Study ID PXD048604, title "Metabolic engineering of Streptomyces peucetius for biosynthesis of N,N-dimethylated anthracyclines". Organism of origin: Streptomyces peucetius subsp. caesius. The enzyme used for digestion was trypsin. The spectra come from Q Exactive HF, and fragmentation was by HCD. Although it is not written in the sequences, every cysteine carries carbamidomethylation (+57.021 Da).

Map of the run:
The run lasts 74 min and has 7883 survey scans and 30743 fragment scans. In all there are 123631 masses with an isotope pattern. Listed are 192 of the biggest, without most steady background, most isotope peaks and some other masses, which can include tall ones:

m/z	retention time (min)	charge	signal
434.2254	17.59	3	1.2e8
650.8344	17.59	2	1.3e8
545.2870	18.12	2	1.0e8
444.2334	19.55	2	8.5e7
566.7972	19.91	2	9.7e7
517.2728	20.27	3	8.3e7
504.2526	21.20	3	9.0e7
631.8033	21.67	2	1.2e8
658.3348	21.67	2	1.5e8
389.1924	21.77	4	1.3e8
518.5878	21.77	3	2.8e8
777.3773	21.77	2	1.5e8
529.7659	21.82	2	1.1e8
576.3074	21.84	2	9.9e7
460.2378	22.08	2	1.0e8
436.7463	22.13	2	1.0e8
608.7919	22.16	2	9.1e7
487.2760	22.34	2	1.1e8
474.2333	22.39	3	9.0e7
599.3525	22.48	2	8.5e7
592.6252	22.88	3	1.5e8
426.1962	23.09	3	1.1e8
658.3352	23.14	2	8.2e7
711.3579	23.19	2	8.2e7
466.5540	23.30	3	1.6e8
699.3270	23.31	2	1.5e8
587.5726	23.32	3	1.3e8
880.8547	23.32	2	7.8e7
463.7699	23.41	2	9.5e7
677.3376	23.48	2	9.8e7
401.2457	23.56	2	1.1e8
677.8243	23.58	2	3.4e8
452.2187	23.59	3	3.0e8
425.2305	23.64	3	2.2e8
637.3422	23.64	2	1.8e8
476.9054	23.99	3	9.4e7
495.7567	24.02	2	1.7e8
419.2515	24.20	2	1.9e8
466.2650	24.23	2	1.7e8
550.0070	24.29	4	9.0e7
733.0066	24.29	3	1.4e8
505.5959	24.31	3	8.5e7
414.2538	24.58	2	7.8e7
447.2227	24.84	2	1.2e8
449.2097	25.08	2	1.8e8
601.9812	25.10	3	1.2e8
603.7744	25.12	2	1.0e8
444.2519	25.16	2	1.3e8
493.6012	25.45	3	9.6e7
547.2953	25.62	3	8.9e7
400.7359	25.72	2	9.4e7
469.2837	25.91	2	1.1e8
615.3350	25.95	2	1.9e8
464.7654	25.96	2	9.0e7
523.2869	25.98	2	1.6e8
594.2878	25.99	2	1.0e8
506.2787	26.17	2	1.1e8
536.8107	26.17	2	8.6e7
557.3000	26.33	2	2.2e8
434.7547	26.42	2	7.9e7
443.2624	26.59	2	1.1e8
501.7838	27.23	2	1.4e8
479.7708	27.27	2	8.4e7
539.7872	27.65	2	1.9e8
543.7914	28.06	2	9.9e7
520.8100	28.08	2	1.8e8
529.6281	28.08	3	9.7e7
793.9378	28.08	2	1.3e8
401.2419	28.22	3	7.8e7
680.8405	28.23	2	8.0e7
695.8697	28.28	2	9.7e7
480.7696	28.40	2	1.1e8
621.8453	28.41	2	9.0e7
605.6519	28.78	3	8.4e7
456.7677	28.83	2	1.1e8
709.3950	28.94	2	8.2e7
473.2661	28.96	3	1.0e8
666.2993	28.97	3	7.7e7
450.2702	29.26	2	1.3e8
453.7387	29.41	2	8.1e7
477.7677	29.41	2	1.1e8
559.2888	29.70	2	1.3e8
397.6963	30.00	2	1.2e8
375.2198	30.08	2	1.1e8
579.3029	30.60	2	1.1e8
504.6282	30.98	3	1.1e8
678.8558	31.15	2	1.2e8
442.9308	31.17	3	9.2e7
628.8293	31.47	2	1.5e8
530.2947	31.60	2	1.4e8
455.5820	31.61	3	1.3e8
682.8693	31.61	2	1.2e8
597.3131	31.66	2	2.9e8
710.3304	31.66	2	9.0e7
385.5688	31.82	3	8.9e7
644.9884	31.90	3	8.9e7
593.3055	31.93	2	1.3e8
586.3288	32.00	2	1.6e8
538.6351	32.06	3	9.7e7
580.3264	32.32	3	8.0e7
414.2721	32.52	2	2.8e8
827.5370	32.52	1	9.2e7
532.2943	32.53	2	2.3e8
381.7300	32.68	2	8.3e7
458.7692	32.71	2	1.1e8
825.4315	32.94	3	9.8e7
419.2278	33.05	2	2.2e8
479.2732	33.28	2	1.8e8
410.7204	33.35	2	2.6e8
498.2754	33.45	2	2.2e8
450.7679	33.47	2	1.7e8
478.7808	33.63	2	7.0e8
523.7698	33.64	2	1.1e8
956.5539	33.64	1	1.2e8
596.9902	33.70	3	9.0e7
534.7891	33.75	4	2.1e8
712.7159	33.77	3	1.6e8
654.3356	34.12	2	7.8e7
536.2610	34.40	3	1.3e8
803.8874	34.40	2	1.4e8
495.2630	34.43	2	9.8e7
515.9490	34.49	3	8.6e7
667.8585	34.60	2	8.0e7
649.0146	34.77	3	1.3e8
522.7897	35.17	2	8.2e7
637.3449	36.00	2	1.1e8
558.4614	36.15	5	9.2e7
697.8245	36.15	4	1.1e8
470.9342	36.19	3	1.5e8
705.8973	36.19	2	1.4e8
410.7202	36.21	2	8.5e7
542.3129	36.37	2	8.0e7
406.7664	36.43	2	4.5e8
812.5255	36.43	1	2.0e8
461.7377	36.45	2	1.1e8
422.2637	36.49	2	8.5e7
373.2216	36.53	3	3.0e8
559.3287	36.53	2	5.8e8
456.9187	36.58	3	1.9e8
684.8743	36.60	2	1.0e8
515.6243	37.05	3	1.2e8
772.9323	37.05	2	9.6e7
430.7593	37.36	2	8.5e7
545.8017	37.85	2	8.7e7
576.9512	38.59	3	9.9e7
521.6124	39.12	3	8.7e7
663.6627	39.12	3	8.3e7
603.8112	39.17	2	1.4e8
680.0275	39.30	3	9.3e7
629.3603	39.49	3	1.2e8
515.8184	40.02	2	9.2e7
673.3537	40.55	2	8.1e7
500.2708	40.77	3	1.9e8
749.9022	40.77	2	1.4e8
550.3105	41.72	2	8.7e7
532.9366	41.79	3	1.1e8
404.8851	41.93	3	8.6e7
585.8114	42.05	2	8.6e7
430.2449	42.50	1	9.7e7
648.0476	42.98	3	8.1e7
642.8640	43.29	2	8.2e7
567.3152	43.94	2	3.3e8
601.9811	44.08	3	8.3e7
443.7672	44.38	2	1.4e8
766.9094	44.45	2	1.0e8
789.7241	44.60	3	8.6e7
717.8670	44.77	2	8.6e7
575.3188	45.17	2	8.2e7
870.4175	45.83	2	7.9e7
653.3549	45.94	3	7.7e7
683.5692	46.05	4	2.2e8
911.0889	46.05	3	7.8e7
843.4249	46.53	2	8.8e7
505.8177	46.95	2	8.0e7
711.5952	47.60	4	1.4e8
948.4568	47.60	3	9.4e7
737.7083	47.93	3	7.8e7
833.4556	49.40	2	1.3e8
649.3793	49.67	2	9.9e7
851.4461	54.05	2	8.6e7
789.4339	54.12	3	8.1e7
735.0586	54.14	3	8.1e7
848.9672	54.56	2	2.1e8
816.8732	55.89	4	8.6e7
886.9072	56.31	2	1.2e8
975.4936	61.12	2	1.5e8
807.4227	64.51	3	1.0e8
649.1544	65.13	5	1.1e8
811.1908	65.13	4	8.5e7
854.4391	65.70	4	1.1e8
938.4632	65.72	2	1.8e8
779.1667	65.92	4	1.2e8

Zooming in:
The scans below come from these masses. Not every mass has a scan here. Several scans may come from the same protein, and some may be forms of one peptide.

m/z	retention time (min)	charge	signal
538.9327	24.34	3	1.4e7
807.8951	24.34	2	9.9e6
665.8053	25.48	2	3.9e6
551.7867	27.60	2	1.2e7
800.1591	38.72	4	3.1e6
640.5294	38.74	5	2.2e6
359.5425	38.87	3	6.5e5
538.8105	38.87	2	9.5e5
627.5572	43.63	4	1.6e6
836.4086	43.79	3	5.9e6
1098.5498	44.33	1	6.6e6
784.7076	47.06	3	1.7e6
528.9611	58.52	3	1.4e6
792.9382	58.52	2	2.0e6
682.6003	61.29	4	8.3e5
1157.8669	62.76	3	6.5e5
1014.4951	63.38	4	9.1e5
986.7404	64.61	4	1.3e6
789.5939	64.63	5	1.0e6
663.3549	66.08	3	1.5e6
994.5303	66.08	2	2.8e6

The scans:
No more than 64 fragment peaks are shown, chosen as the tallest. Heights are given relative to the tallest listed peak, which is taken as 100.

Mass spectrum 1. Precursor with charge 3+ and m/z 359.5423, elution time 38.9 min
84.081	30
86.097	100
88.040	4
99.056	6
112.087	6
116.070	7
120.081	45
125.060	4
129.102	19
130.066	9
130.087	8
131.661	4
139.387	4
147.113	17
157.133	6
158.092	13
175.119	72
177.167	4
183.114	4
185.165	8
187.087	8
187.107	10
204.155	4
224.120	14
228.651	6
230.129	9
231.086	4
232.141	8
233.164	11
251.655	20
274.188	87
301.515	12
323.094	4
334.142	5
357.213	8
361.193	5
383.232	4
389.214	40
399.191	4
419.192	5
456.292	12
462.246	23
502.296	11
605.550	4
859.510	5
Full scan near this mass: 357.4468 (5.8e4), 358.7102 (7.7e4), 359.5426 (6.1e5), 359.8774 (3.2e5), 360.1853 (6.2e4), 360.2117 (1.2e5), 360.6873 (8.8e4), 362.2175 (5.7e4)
Rank 1: LKDFALDVR
P(correct): 0.99
From: DUF6167 family protein (OGH68_06155, A0ABY6I284)
Explained peaks: 84.081 is K-NH3 immonium, 86.097 is L/I immonium, 88.040 is D immonium, 112.087 is R-NH3 immonium, 120.081 is F immonium, 158.092 is y1-NH3, 175.119 is y1, 251.655 is y4++, 274.188 is y2, 334.142 is int(DFA), 357.213 is b3, 389.214 is y3, 502.296 is y4

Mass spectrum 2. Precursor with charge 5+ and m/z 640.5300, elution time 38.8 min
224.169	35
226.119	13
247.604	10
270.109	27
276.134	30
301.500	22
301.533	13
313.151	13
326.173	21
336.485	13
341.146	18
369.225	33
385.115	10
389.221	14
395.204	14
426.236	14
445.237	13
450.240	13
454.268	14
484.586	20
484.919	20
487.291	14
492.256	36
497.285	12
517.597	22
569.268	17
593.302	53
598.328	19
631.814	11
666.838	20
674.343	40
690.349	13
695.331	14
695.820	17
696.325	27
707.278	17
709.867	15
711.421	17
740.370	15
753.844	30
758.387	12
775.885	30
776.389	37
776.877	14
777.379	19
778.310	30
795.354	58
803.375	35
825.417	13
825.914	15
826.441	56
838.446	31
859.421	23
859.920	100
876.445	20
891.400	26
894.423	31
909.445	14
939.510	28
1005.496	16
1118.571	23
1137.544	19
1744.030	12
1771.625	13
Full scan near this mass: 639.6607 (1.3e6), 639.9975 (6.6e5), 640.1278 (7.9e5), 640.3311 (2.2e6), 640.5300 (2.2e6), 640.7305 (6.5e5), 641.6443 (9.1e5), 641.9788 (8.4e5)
Rank 1: TTGKVEVTAHNHGFAVEAPLDKVSDTPYGR picked at isotope +2
P(correct): 0.90
From: Carbamoyl phosphate synthase small chain (carA, A0ABY6I2T5)
Explained peaks: 276.134 is int(GFA), 326.173 is int(PLD), 395.204 is y3, 454.268 is int(PLDK), 487.291 is b5, 492.256 is y4, 517.597 is b15+++, 593.302 is y5, 598.328 is b6-H2O, 666.838 is b13++, 674.343 is y12++, 709.867 is y13++, 740.370 is b14++, 775.885 is b15++, 776.389 is b15++ M+1, 795.354 is y7, 825.417 is b16++, 825.914 is b16++ M+1, 894.423 is y8, 1005.496 is y9-NH3, 1137.544 is y10

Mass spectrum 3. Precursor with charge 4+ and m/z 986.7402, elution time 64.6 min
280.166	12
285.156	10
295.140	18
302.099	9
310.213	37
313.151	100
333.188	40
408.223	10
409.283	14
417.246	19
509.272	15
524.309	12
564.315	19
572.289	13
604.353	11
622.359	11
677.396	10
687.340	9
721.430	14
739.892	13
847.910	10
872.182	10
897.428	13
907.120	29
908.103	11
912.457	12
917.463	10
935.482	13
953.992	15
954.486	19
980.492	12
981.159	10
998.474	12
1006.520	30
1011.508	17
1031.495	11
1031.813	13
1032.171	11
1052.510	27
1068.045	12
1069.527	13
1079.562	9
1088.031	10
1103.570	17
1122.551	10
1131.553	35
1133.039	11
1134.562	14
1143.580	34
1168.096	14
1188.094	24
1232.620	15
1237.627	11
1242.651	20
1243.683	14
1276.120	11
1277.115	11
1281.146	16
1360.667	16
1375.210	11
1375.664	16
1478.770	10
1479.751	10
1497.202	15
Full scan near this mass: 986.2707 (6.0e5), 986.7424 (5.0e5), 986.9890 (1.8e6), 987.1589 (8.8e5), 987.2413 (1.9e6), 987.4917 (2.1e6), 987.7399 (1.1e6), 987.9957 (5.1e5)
Rank 1: VMPNTPVLVDEGMSVISAGSHATGDHVVHAEEIFGGVGK
P(correct): 0.90
Explained peaks: 295.140 is int(PNT-H2O), 302.099 is int(DEG), 310.213 is int(PVL), 313.151 is int(PNT), 409.283 is int(PVLV), 417.246 is y5, 509.272 is int(PNTPV), 524.309 is int(PVLVD), 564.315 is y6, 572.289 is y11++, 622.359 is int(PNTPVL), 677.396 is y7, 739.892 is y14++, 917.463 is y9-H2O, 935.482 is y9, 980.492 is y19++, 998.474 is y30+++, 1006.520 is y10, 1031.495 is y31+++, 1052.510 is y21++, 1088.031 is y22++, 1122.551 is y23-H2O++, 1131.553 is y23++, 1134.562 is y34+++, 1143.580 is y11, 1188.094 is y24++, 1237.627 is y25++, 1242.651 is y12, 1281.146 is y26++, 1478.770 is y14, 1497.202 is y30++

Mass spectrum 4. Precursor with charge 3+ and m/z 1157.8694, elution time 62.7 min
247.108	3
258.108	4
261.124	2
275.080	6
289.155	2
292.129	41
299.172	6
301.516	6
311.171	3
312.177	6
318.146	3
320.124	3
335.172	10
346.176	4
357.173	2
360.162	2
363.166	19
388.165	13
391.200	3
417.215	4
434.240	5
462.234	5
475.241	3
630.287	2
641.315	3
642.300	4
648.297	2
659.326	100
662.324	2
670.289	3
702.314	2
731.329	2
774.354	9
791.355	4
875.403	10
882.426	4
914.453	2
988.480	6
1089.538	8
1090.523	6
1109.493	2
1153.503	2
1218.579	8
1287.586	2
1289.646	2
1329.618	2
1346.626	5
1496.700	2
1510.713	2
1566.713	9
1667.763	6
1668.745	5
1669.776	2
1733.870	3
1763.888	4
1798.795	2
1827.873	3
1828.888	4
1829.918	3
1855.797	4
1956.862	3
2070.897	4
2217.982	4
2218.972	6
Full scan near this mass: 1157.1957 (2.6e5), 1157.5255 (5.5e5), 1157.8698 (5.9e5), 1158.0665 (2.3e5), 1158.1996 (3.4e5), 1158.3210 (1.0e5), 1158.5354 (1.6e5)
Rank 1: AYGAVGETFGEAVFNTGMTGYQETLTDPSYHR picked at isotope +2
P(correct): 0.99
From: Carbamoyl phosphate synthase small chain (carA, A0ABY6I2T5)
Explained peaks: 258.108 is int(QE), 292.129 is b3, 312.177 is y2, 335.172 is a4, 363.166 is b4, 391.200 is int(YGAV), 434.240 is a5, 462.234 is b5, 475.241 is y3, 630.287 is b7-H2O, 641.315 is y5-H2O, 642.300 is y5-NH3, 648.297 is b7, 659.326 is y5, 731.329 is b8-H2O, 774.354 is y6, 875.403 is y7, 988.480 is y8, 1089.538 is y9, 1109.493 is y19++, 1153.503 is b12, 1218.579 is y10, 1287.586 is y23++, 1329.618 is y11-NH3, 1346.626 is y11, 1566.713 is y13, 1667.763 is y14, 1798.795 is y15, 1855.797 is y16, 1956.862 is y17, 2070.897 is y18, 2217.982 is y19, 2218.972 is y19 M+1

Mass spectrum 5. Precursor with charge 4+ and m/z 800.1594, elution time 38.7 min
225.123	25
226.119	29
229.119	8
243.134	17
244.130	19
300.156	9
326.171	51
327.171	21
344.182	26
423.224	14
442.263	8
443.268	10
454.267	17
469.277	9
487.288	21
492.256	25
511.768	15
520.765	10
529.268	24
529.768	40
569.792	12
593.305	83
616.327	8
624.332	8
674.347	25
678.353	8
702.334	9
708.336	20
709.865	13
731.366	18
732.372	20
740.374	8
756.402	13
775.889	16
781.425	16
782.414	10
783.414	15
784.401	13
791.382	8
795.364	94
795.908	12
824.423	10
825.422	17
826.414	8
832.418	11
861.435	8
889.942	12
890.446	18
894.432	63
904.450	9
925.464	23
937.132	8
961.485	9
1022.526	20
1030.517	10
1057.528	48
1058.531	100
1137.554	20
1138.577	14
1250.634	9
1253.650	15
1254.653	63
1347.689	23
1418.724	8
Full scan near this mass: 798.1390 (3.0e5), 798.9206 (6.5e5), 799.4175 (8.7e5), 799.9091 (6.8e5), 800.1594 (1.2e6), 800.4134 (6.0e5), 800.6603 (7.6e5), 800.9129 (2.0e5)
Rank 1: TTGKVEVTAHNHGFAVEAPLDKVSDTPYGR picked at isotope +1
P(correct): 0.99
From: Carbamoyl phosphate synthase small chain (carA, A0ABY6I2T5)
Explained peaks: 229.119 is int(VE), 244.130 is int(DK), 300.156 is b6-NH3++, 326.171 is int(PLD), 454.267 is int(PLDK), 469.277 is b5-H2O, 487.288 is b5, 492.256 is y4, 511.768 is y9++, 569.792 is b11++, 593.305 is y5, 616.327 is b6, 674.347 is y12++, 708.336 is y6, 709.865 is y13++, 731.366 is b14-H2O++, 740.374 is b14++, 775.889 is b15++, 795.364 is y7, 825.422 is b16++, 889.942 is b17++, 890.446 is b17++ M+1, 894.432 is y8, 925.464 is b18++, 937.132 is y26+++, 961.485 is y18++, 1022.526 is y9, 1137.554 is y10, 1138.577 is b11, 1250.634 is y11, 1347.689 is y12, 1418.724 is y13

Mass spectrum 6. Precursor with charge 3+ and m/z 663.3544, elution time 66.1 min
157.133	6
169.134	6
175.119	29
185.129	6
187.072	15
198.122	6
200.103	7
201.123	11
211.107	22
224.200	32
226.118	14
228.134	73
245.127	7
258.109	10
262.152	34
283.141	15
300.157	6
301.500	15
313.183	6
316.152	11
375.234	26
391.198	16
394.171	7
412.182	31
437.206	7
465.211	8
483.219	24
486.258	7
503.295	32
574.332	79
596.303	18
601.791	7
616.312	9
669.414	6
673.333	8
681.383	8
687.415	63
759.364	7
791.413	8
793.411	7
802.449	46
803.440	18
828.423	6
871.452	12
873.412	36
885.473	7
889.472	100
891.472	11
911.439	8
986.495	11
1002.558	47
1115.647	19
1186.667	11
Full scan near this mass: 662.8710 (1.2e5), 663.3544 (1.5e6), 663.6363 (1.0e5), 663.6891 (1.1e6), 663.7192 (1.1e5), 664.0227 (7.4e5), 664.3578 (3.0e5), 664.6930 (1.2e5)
Rank 1: VQYPGAGEALLSDLAQLSR
P(correct): 0.99
From: AarF/ABC1/UbiB kinase family protein (OGH68_24275, A0ABY6IEI9)
Explained peaks: 157.133 is int(AL-CO), 175.119 is y1, 185.129 is int(AL), 187.072 is int(GE), 200.103 is int(AQ), 201.123 is int(LS), 211.107 is b2-NH3, 226.118 is int(PGA), 228.134 is b2, 245.127 is y2-NH3, 258.109 is int(AGE), 262.152 is y2, 283.141 is int(PGAG), 300.157 is int(DLA), 316.152 is int(LSD), 375.234 is y3, 391.198 is b3, 412.182 is int(PGAGE), 483.219 is int(PGAGEA), 503.295 is y4, 574.332 is y5, 616.312 is b6, 669.414 is y6-H2O, 673.333 is b7, 687.415 is y6, 802.449 is y7, 873.412 is b9, 889.472 is y8, 986.495 is b10, 1002.558 is y9, 1115.647 is y10, 1186.667 is y11

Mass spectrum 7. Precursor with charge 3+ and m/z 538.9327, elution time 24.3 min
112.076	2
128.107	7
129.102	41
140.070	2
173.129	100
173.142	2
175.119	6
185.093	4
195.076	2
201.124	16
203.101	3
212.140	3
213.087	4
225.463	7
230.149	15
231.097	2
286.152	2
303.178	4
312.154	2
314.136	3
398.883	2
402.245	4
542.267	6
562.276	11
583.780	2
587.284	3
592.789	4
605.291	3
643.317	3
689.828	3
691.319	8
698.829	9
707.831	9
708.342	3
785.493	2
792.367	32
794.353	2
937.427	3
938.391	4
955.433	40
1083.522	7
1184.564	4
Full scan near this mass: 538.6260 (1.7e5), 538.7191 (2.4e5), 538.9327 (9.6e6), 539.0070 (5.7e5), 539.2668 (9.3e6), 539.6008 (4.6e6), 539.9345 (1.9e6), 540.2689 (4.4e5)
Rank 1: TVETTKYTECVQR
P(correct): 0.99
Explained peaks: 173.129 is a2, 175.119 is y1, 185.093 is int(TT-H2O), 201.124 is b2, 203.101 is int(TT), 212.140 is int(TK-H2O), 213.087 is int(ET-H2O), 230.149 is int(TK), 231.097 is int(ET), 286.152 is y2-NH3, 303.178 is y2, 312.154 is b3-H2O, 402.245 is y3, 542.267 is y8++, 562.276 is y4, 583.780 is y9-H2O++, 592.789 is y9++, 643.317 is y10++, 691.319 is y5, 698.829 is y11-H2O++, 707.831 is y11++, 792.367 is y6, 937.427 is y7-H2O, 955.433 is y7, 1083.522 is y8, 1184.564 is y9

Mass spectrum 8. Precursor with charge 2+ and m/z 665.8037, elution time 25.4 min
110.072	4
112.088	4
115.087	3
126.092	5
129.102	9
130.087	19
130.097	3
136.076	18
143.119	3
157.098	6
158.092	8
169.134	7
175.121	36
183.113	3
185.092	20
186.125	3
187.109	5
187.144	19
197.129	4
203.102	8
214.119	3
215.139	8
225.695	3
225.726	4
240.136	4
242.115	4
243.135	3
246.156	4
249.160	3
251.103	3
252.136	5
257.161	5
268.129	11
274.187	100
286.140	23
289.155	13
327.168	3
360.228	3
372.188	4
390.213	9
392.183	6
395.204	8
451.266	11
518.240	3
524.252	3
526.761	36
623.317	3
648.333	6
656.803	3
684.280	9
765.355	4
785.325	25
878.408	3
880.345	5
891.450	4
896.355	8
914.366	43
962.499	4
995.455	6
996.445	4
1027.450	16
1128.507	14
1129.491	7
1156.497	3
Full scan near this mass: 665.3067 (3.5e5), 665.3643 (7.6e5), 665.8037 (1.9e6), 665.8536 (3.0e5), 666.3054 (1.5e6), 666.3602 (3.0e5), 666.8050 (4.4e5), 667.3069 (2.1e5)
Rank 1: TTTIETCEGYR
P(correct): 0.99
Explained peaks: 112.088 is R-NH3 immonium, 136.076 is Y immonium, 158.092 is y1-NH3, 175.121 is y1, 185.092 is b2-H2O, 203.102 is b2, 286.140 is b3-H2O, 395.204 is y3, 524.252 is y4, 656.803 is precursor-H2O++, 684.280 is y5, 785.325 is y6, 896.355 is y7-H2O, 914.366 is y7, 1027.450 is y8, 1128.507 is y9, 1156.497 is b10

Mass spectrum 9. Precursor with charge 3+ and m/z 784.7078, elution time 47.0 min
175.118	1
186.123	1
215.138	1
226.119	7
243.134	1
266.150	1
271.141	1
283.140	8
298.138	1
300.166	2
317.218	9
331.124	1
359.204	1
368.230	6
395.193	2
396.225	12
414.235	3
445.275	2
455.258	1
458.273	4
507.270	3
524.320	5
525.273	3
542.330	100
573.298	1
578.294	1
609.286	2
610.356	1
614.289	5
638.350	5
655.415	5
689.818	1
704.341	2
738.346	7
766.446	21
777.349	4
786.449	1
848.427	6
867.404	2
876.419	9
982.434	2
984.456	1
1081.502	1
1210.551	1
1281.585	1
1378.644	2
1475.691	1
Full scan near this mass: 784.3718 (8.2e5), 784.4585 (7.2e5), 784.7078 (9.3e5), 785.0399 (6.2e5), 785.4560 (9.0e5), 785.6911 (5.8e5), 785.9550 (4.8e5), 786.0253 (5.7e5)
Rank 1: RGGEVDYVPPAEVDYMDVSPR picked at isotope +1
P(correct): 0.99
From: a variant or close relative of DNA-directed RNA polymerase subunit beta (rpoB, A0ABY6IC83)
Explained peaks: 175.118 is y1, 359.204 is y3, 458.273 is y4, 573.298 is y5, 614.289 is b6, 689.818 is y12++, 704.341 is y6, 738.346 is y13++, 777.349 is b7, 848.427 is a8, 867.404 is y7, 876.419 is b8, 982.434 is y8, 1081.502 is y9, 1210.551 is y10, 1281.585 is y11, 1378.644 is y12, 1475.691 is y13

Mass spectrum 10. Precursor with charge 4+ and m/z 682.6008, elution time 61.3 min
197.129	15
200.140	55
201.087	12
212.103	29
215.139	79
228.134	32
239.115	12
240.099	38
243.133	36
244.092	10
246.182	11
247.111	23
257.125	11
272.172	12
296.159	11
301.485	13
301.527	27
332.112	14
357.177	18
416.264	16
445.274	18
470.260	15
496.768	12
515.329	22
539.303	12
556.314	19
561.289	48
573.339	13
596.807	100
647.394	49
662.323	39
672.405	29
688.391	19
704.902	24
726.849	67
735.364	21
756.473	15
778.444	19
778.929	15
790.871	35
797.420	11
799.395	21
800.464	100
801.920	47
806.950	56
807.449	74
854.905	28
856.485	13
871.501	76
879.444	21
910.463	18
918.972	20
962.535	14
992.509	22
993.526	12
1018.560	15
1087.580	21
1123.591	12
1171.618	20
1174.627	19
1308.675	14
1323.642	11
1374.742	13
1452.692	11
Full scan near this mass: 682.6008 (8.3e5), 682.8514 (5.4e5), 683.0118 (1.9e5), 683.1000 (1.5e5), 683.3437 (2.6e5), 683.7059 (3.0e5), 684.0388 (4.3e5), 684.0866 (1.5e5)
Rank 1: SGIAADRAHLEAMEQQFAGAVQQAVK picked at isotope +1
P(correct): 0.99
Explained peaks: 228.134 is int(GAV), 246.182 is y2, 445.274 is y4, 496.768 is b10++, 556.314 is y5-NH3, 561.289 is b11++, 573.339 is y5, 596.807 is b12++, 662.323 is b13++, 672.405 is y6, 726.849 is b14++, 790.871 is b15++, 800.464 is y8, 854.905 is b16++, 871.501 is y9, 879.444 is b9, 1018.560 is y10, 1323.642 is b13, 1452.692 is b14

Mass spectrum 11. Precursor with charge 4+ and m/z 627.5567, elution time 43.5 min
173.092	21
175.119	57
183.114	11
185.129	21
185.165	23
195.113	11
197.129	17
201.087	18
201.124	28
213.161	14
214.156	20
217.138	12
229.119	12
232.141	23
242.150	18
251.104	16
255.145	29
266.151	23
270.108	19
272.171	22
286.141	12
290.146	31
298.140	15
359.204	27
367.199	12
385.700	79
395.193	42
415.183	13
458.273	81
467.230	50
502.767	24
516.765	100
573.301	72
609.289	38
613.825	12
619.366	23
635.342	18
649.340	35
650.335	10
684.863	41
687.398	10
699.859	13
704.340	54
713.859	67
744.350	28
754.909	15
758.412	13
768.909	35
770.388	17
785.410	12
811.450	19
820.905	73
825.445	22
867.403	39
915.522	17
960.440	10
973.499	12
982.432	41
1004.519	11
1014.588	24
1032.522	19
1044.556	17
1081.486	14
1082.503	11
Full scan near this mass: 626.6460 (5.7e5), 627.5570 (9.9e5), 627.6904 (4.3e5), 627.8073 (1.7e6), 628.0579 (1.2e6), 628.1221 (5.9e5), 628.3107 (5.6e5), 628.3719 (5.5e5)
Rank 1: RRGGEVDYVPPAEVDYMDVSPR
P(correct): 0.99
From: a variant or close relative of DNA-directed RNA polymerase subunit beta (rpoB, A0ABY6IC83)
Explained peaks: 173.092 is int(AE-CO), 175.119 is y1, 195.113 is int(PP), 197.129 is int(VP), 201.087 is int(AE), 201.124 is int(EV-CO), 229.119 is int(EV), 255.145 is y2-NH3, 266.151 is int(PPA), 272.171 is y2, 286.141 is int(GEV), 298.140 is int(PAE), 359.204 is y3, 385.700 is b7++, 395.193 is int(PPAE), 415.183 is int(AEVD), 458.273 is y4, 467.230 is b8++, 516.765 is b9++, 573.301 is y5, 609.289 is int(PPAEVD), 613.825 is b11++, 649.340 is b12++, 704.340 is y6, 713.859 is b13++, 770.388 is b7, 820.905 is b15++, 867.403 is y7, 982.432 is y8, 1032.522 is b9

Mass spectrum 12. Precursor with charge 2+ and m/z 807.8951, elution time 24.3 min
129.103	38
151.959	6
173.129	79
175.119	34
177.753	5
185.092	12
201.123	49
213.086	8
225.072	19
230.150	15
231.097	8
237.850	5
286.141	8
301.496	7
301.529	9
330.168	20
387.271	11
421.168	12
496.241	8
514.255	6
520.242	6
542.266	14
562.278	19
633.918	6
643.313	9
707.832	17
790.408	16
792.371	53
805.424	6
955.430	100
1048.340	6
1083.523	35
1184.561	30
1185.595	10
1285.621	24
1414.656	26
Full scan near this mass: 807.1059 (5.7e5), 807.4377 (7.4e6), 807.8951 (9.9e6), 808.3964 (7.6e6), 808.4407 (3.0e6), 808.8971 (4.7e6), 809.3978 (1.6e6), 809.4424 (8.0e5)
The same neutral mass as scan 7, in a different charge state and at about the same time. Recurring here: that scan's y4, y6, y7, y8, y8++, y9, y10++ and y11++.
Rank 1: TVETTKYTECVQR
P(correct): 0.99
Explained peaks: 173.129 is a2, 175.119 is y1, 201.123 is b2, 213.086 is int(ET-H2O), 230.150 is int(TK), 231.097 is int(ET), 330.168 is b3, 514.255 is b5-H2O, 542.266 is y8++, 562.278 is y4, 643.313 is y10++, 707.832 is y11++, 792.371 is y6, 955.430 is y7, 1083.523 is y8, 1184.561 is y9, 1285.621 is y10, 1414.656 is y11

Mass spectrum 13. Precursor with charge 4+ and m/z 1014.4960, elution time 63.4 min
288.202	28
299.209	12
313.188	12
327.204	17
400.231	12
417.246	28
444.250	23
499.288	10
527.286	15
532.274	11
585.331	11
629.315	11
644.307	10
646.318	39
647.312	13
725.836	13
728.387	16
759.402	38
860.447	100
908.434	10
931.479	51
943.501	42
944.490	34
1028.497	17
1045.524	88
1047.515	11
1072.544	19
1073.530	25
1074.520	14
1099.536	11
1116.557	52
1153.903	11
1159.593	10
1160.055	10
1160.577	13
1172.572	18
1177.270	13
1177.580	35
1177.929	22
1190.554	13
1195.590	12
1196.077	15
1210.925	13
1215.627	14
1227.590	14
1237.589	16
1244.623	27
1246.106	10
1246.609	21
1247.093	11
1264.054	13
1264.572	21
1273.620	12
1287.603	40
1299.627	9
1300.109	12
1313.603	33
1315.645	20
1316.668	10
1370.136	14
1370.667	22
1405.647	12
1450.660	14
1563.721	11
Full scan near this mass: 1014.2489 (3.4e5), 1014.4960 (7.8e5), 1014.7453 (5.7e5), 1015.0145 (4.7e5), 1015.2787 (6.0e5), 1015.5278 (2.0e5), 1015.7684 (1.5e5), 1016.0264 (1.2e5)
Rank 1: KVTDGQVTDEVDYLTADEEDRFVIAQANATLNDELR picked at isotope +1
P(correct): 0.99
From: a variant or close relative of DNA-directed RNA polymerase subunit beta (rpoB, A0ABY6IC83)
Explained peaks: 288.202 is y2, 313.188 is int(IAQ), 417.246 is y3, 444.250 is b4, 532.274 is y4, 629.315 is b6, 644.307 is b12++, 646.318 is y5, 725.836 is b13++, 728.387 is b7, 759.402 is y6, 860.447 is y7, 931.479 is y8, 1028.497 is y9-NH3, 1045.524 is y9, 1073.530 is b10, 1099.536 is y10-NH3, 1116.557 is y10, 1160.055 is y20++, 1172.572 is b11, 1190.554 is b21++, 1195.590 is y21++, 1227.590 is y11-NH3, 1237.589 is y22-NH3++, 1244.623 is y11, 1246.106 is y22++, 1246.609 is y22++ M+1, 1264.054 is b22++, 1287.603 is b12, 1313.603 is b23++, 1315.645 is y12, 1370.136 is b24++, 1405.647 is b25++, 1450.660 is b13

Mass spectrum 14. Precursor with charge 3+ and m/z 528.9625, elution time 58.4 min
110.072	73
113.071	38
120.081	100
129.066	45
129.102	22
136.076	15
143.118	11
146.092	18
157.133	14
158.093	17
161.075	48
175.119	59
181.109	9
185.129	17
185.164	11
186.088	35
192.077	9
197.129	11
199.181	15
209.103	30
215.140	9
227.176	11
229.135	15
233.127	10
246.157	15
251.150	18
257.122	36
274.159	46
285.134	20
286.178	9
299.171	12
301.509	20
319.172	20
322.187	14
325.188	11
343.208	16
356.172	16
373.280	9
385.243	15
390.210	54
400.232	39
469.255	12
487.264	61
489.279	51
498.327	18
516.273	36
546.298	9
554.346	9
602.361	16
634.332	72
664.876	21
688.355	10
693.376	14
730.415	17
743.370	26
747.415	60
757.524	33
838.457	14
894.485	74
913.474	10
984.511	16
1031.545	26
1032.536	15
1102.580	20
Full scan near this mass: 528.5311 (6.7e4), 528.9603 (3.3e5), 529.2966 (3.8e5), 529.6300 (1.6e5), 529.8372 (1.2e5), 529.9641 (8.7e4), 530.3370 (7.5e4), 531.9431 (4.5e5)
Rank 1: AGQLLAHFLFSGPAR
P(correct): 0.99
From: AarF/ABC1/UbiB kinase family protein (OGH68_24275, A0ABY6IEI9)
Explained peaks: 110.072 is H immonium, 120.081 is F immonium, 129.066 is b2, 157.133 is int(LA-CO), 158.093 is y1-NH3, 175.119 is y1, 181.109 is int(AH-CO), 185.129 is int(LA), 186.088 is int(GQ), 199.181 is int(LL-CO), 209.103 is int(AH), 227.176 is int(LL), 246.157 is y2, 257.122 is b3, 285.134 is int(HF), 299.171 is int(GQL), 322.187 is int(LAH), 343.208 is y3, 356.172 is int(AHF), 400.232 is y4, 469.255 is y5-H2O, 487.264 is y5, 516.273 is y9++, 634.332 is y6, 664.876 is y12++, 747.415 is y7, 838.457 is b8, 894.485 is y8, 1031.545 is y9, 1102.580 is y10

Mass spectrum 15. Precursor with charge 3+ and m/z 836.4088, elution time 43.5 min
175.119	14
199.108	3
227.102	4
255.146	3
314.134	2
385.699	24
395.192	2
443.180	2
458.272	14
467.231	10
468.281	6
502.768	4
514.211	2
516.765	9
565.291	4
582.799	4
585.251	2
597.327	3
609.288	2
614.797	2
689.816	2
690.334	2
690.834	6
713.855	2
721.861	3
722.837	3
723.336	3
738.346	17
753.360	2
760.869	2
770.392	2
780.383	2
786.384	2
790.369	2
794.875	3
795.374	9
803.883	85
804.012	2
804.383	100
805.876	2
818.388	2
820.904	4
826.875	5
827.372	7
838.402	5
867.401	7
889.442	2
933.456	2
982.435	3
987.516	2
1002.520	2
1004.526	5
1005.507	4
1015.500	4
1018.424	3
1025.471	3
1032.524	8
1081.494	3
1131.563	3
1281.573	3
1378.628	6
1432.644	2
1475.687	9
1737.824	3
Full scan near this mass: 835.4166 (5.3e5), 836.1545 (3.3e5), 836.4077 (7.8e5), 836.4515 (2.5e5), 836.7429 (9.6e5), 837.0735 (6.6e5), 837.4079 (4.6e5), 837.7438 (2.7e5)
The same neutral mass as scan 11, in a different charge state and at about the same time. The peaks in common include that scan's b9, b9++, b13++, b15++, y1, y4, y7 and y8.
Rank 1: RRGGEVDYVPPAEVDYMDVSPR
P(correct): 0.90
From: a variant or close relative of DNA-directed RNA polymerase subunit beta (rpoB, A0ABY6IC83)
Explained peaks: 175.119 is y1, 255.146 is y2-NH3, 385.699 is b7++, 395.192 is int(PPAE), 458.272 is y4, 467.231 is b8++, 516.765 is b9++, 565.291 is b10++, 609.288 is int(PPAEVD), 689.816 is y12++, 713.855 is b13++, 738.346 is y13++, 753.360 is b7-NH3, 770.392 is b7, 820.904 is b15++, 867.401 is y7, 933.456 is b8, 982.435 is y8, 1004.526 is a9, 1015.500 is b9-NH3, 1025.471 is b18++, 1032.524 is b9, 1081.494 is y9, 1281.573 is y11, 1378.628 is y12, 1475.687 is y13, 1737.824 is y15

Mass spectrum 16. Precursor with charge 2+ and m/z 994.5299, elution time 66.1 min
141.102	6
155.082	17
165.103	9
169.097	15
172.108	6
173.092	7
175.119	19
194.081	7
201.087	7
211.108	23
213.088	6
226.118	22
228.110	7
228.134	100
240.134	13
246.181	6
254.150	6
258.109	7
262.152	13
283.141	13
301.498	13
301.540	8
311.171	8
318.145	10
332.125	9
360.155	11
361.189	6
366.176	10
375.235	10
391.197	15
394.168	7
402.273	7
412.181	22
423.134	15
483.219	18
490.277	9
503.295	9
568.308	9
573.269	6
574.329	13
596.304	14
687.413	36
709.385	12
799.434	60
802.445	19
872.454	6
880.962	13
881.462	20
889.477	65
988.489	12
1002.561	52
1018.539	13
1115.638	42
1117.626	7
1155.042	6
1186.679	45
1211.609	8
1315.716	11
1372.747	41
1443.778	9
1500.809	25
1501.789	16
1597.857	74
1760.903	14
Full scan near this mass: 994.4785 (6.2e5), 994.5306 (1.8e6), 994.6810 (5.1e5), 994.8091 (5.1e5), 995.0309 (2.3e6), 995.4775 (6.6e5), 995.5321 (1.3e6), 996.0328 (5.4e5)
Same neutral mass as scan 6, in a different charge state and at about the same time. The peaks in common include scan 6's y4, y5, y6, y7, y8, y9, y10 and y11.
Rank 1: VQYPGAGEALLSDLAQLSR
P(correct): 0.99
From: AarF/ABC1/UbiB kinase family protein (OGH68_24275, A0ABY6IEI9)
Explained peaks: 155.082 is int(PG), 173.092 is int(EA-CO), 175.119 is y1, 201.087 is int(EA), 211.108 is b2-NH3, 226.118 is int(PGA), 228.134 is b2, 258.109 is int(AGE), 262.152 is y2, 283.141 is int(PGAG), 318.145 is int(YPG), 375.235 is y3, 391.197 is b3, 412.181 is int(PGAGE), 483.219 is int(PGAGEA), 503.295 is y4, 574.329 is y5, 687.413 is y6, 799.434 is y16++, 802.445 is y7, 872.454 is y8-NH3, 880.962 is y17++, 881.462 is y17++ M+1, 889.477 is y8, 1002.561 is y9, 1115.638 is y10, 1186.679 is y11, 1315.716 is y12, 1372.747 is y13, 1443.778 is y14, 1500.809 is y15, 1597.857 is y16, 1760.903 is y17

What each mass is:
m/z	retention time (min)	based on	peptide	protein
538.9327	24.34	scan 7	TVETTKYTECVQR	-
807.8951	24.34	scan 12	TVETTKYTECVQR	-
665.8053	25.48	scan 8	TTTIETCEGYR	-
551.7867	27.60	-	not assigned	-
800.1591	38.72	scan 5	TTGKVEVTAHNHGFAVEAPLDKVSDTPYGR picked at isotope +1	carA
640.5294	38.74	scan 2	TTGKVEVTAHNHGFAVEAPLDKVSDTPYGR picked at isotope +2	carA
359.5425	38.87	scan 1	LKDFALDVR	DUF6167 family protein (A0ABY6I284)
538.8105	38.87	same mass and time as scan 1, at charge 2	LKDFALDVR	DUF6167 family protein (A0ABY6I284)
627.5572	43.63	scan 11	RRGGEVDYVPPAEVDYMDVSPR	a variant or close relative of rpoB
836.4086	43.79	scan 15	RRGGEVDYVPPAEVDYMDVSPR	a variant or close relative of rpoB
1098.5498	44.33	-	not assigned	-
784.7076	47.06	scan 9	RGGEVDYVPPAEVDYMDVSPR picked at isotope +1	a variant or close relative of rpoB
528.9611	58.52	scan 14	AGQLLAHFLFSGPAR	AarF/ABC1/UbiB kinase family protein (A0ABY6IEI9)
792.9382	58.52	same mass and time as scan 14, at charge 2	AGQLLAHFLFSGPAR	AarF/ABC1/UbiB kinase family protein (A0ABY6IEI9)
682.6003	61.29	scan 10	SGIAADRAHLEAMEQQFAGAVQQAVK picked at isotope +1	-
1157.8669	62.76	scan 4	AYGAVGETFGEAVFNTGMTGYQETLTDPSYHR picked at isotope +2	carA
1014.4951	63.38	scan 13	KVTDGQVTDEVDYLTADEEDRFVIAQANATLNDELR picked at isotope +1	a variant or close relative of rpoB
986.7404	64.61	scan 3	VMPNTPVLVDEGMSVISAGSHATGDHVVHAEEIFGGVGK	-
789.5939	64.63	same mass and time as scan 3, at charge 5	VMPNTPVLVDEGMSVISAGSHATGDHVVHAEEIFGGVGK	-
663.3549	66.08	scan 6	VQYPGAGEALLSDLAQLSR	AarF/ABC1/UbiB kinase family protein (A0ABY6IEI9)
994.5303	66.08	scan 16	VQYPGAGEALLSDLAQLSR	AarF/ABC1/UbiB kinase family protein (A0ABY6IEI9)

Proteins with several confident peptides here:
- Scans 2, 4 and 5: 2 peptides of Carbamoyl phosphate synthase small chain (carA, A0ABY6I2T5). These scans cover residues 27-58 and 294-323 of its 378 residues.
- Scans 6, 14 and 16: 2 peptides of AarF/ABC1/UbiB kinase family protein (OGH68_24275, A0ABY6IEI9). These scans cover residues 153-171 and 260-274 of its 451 residues.
- Scans 9, 11, 13 and 15: 3 peptides of DNA-directed RNA polymerase subunit beta (rpoB, A0ABY6IC83) or of its close relatives.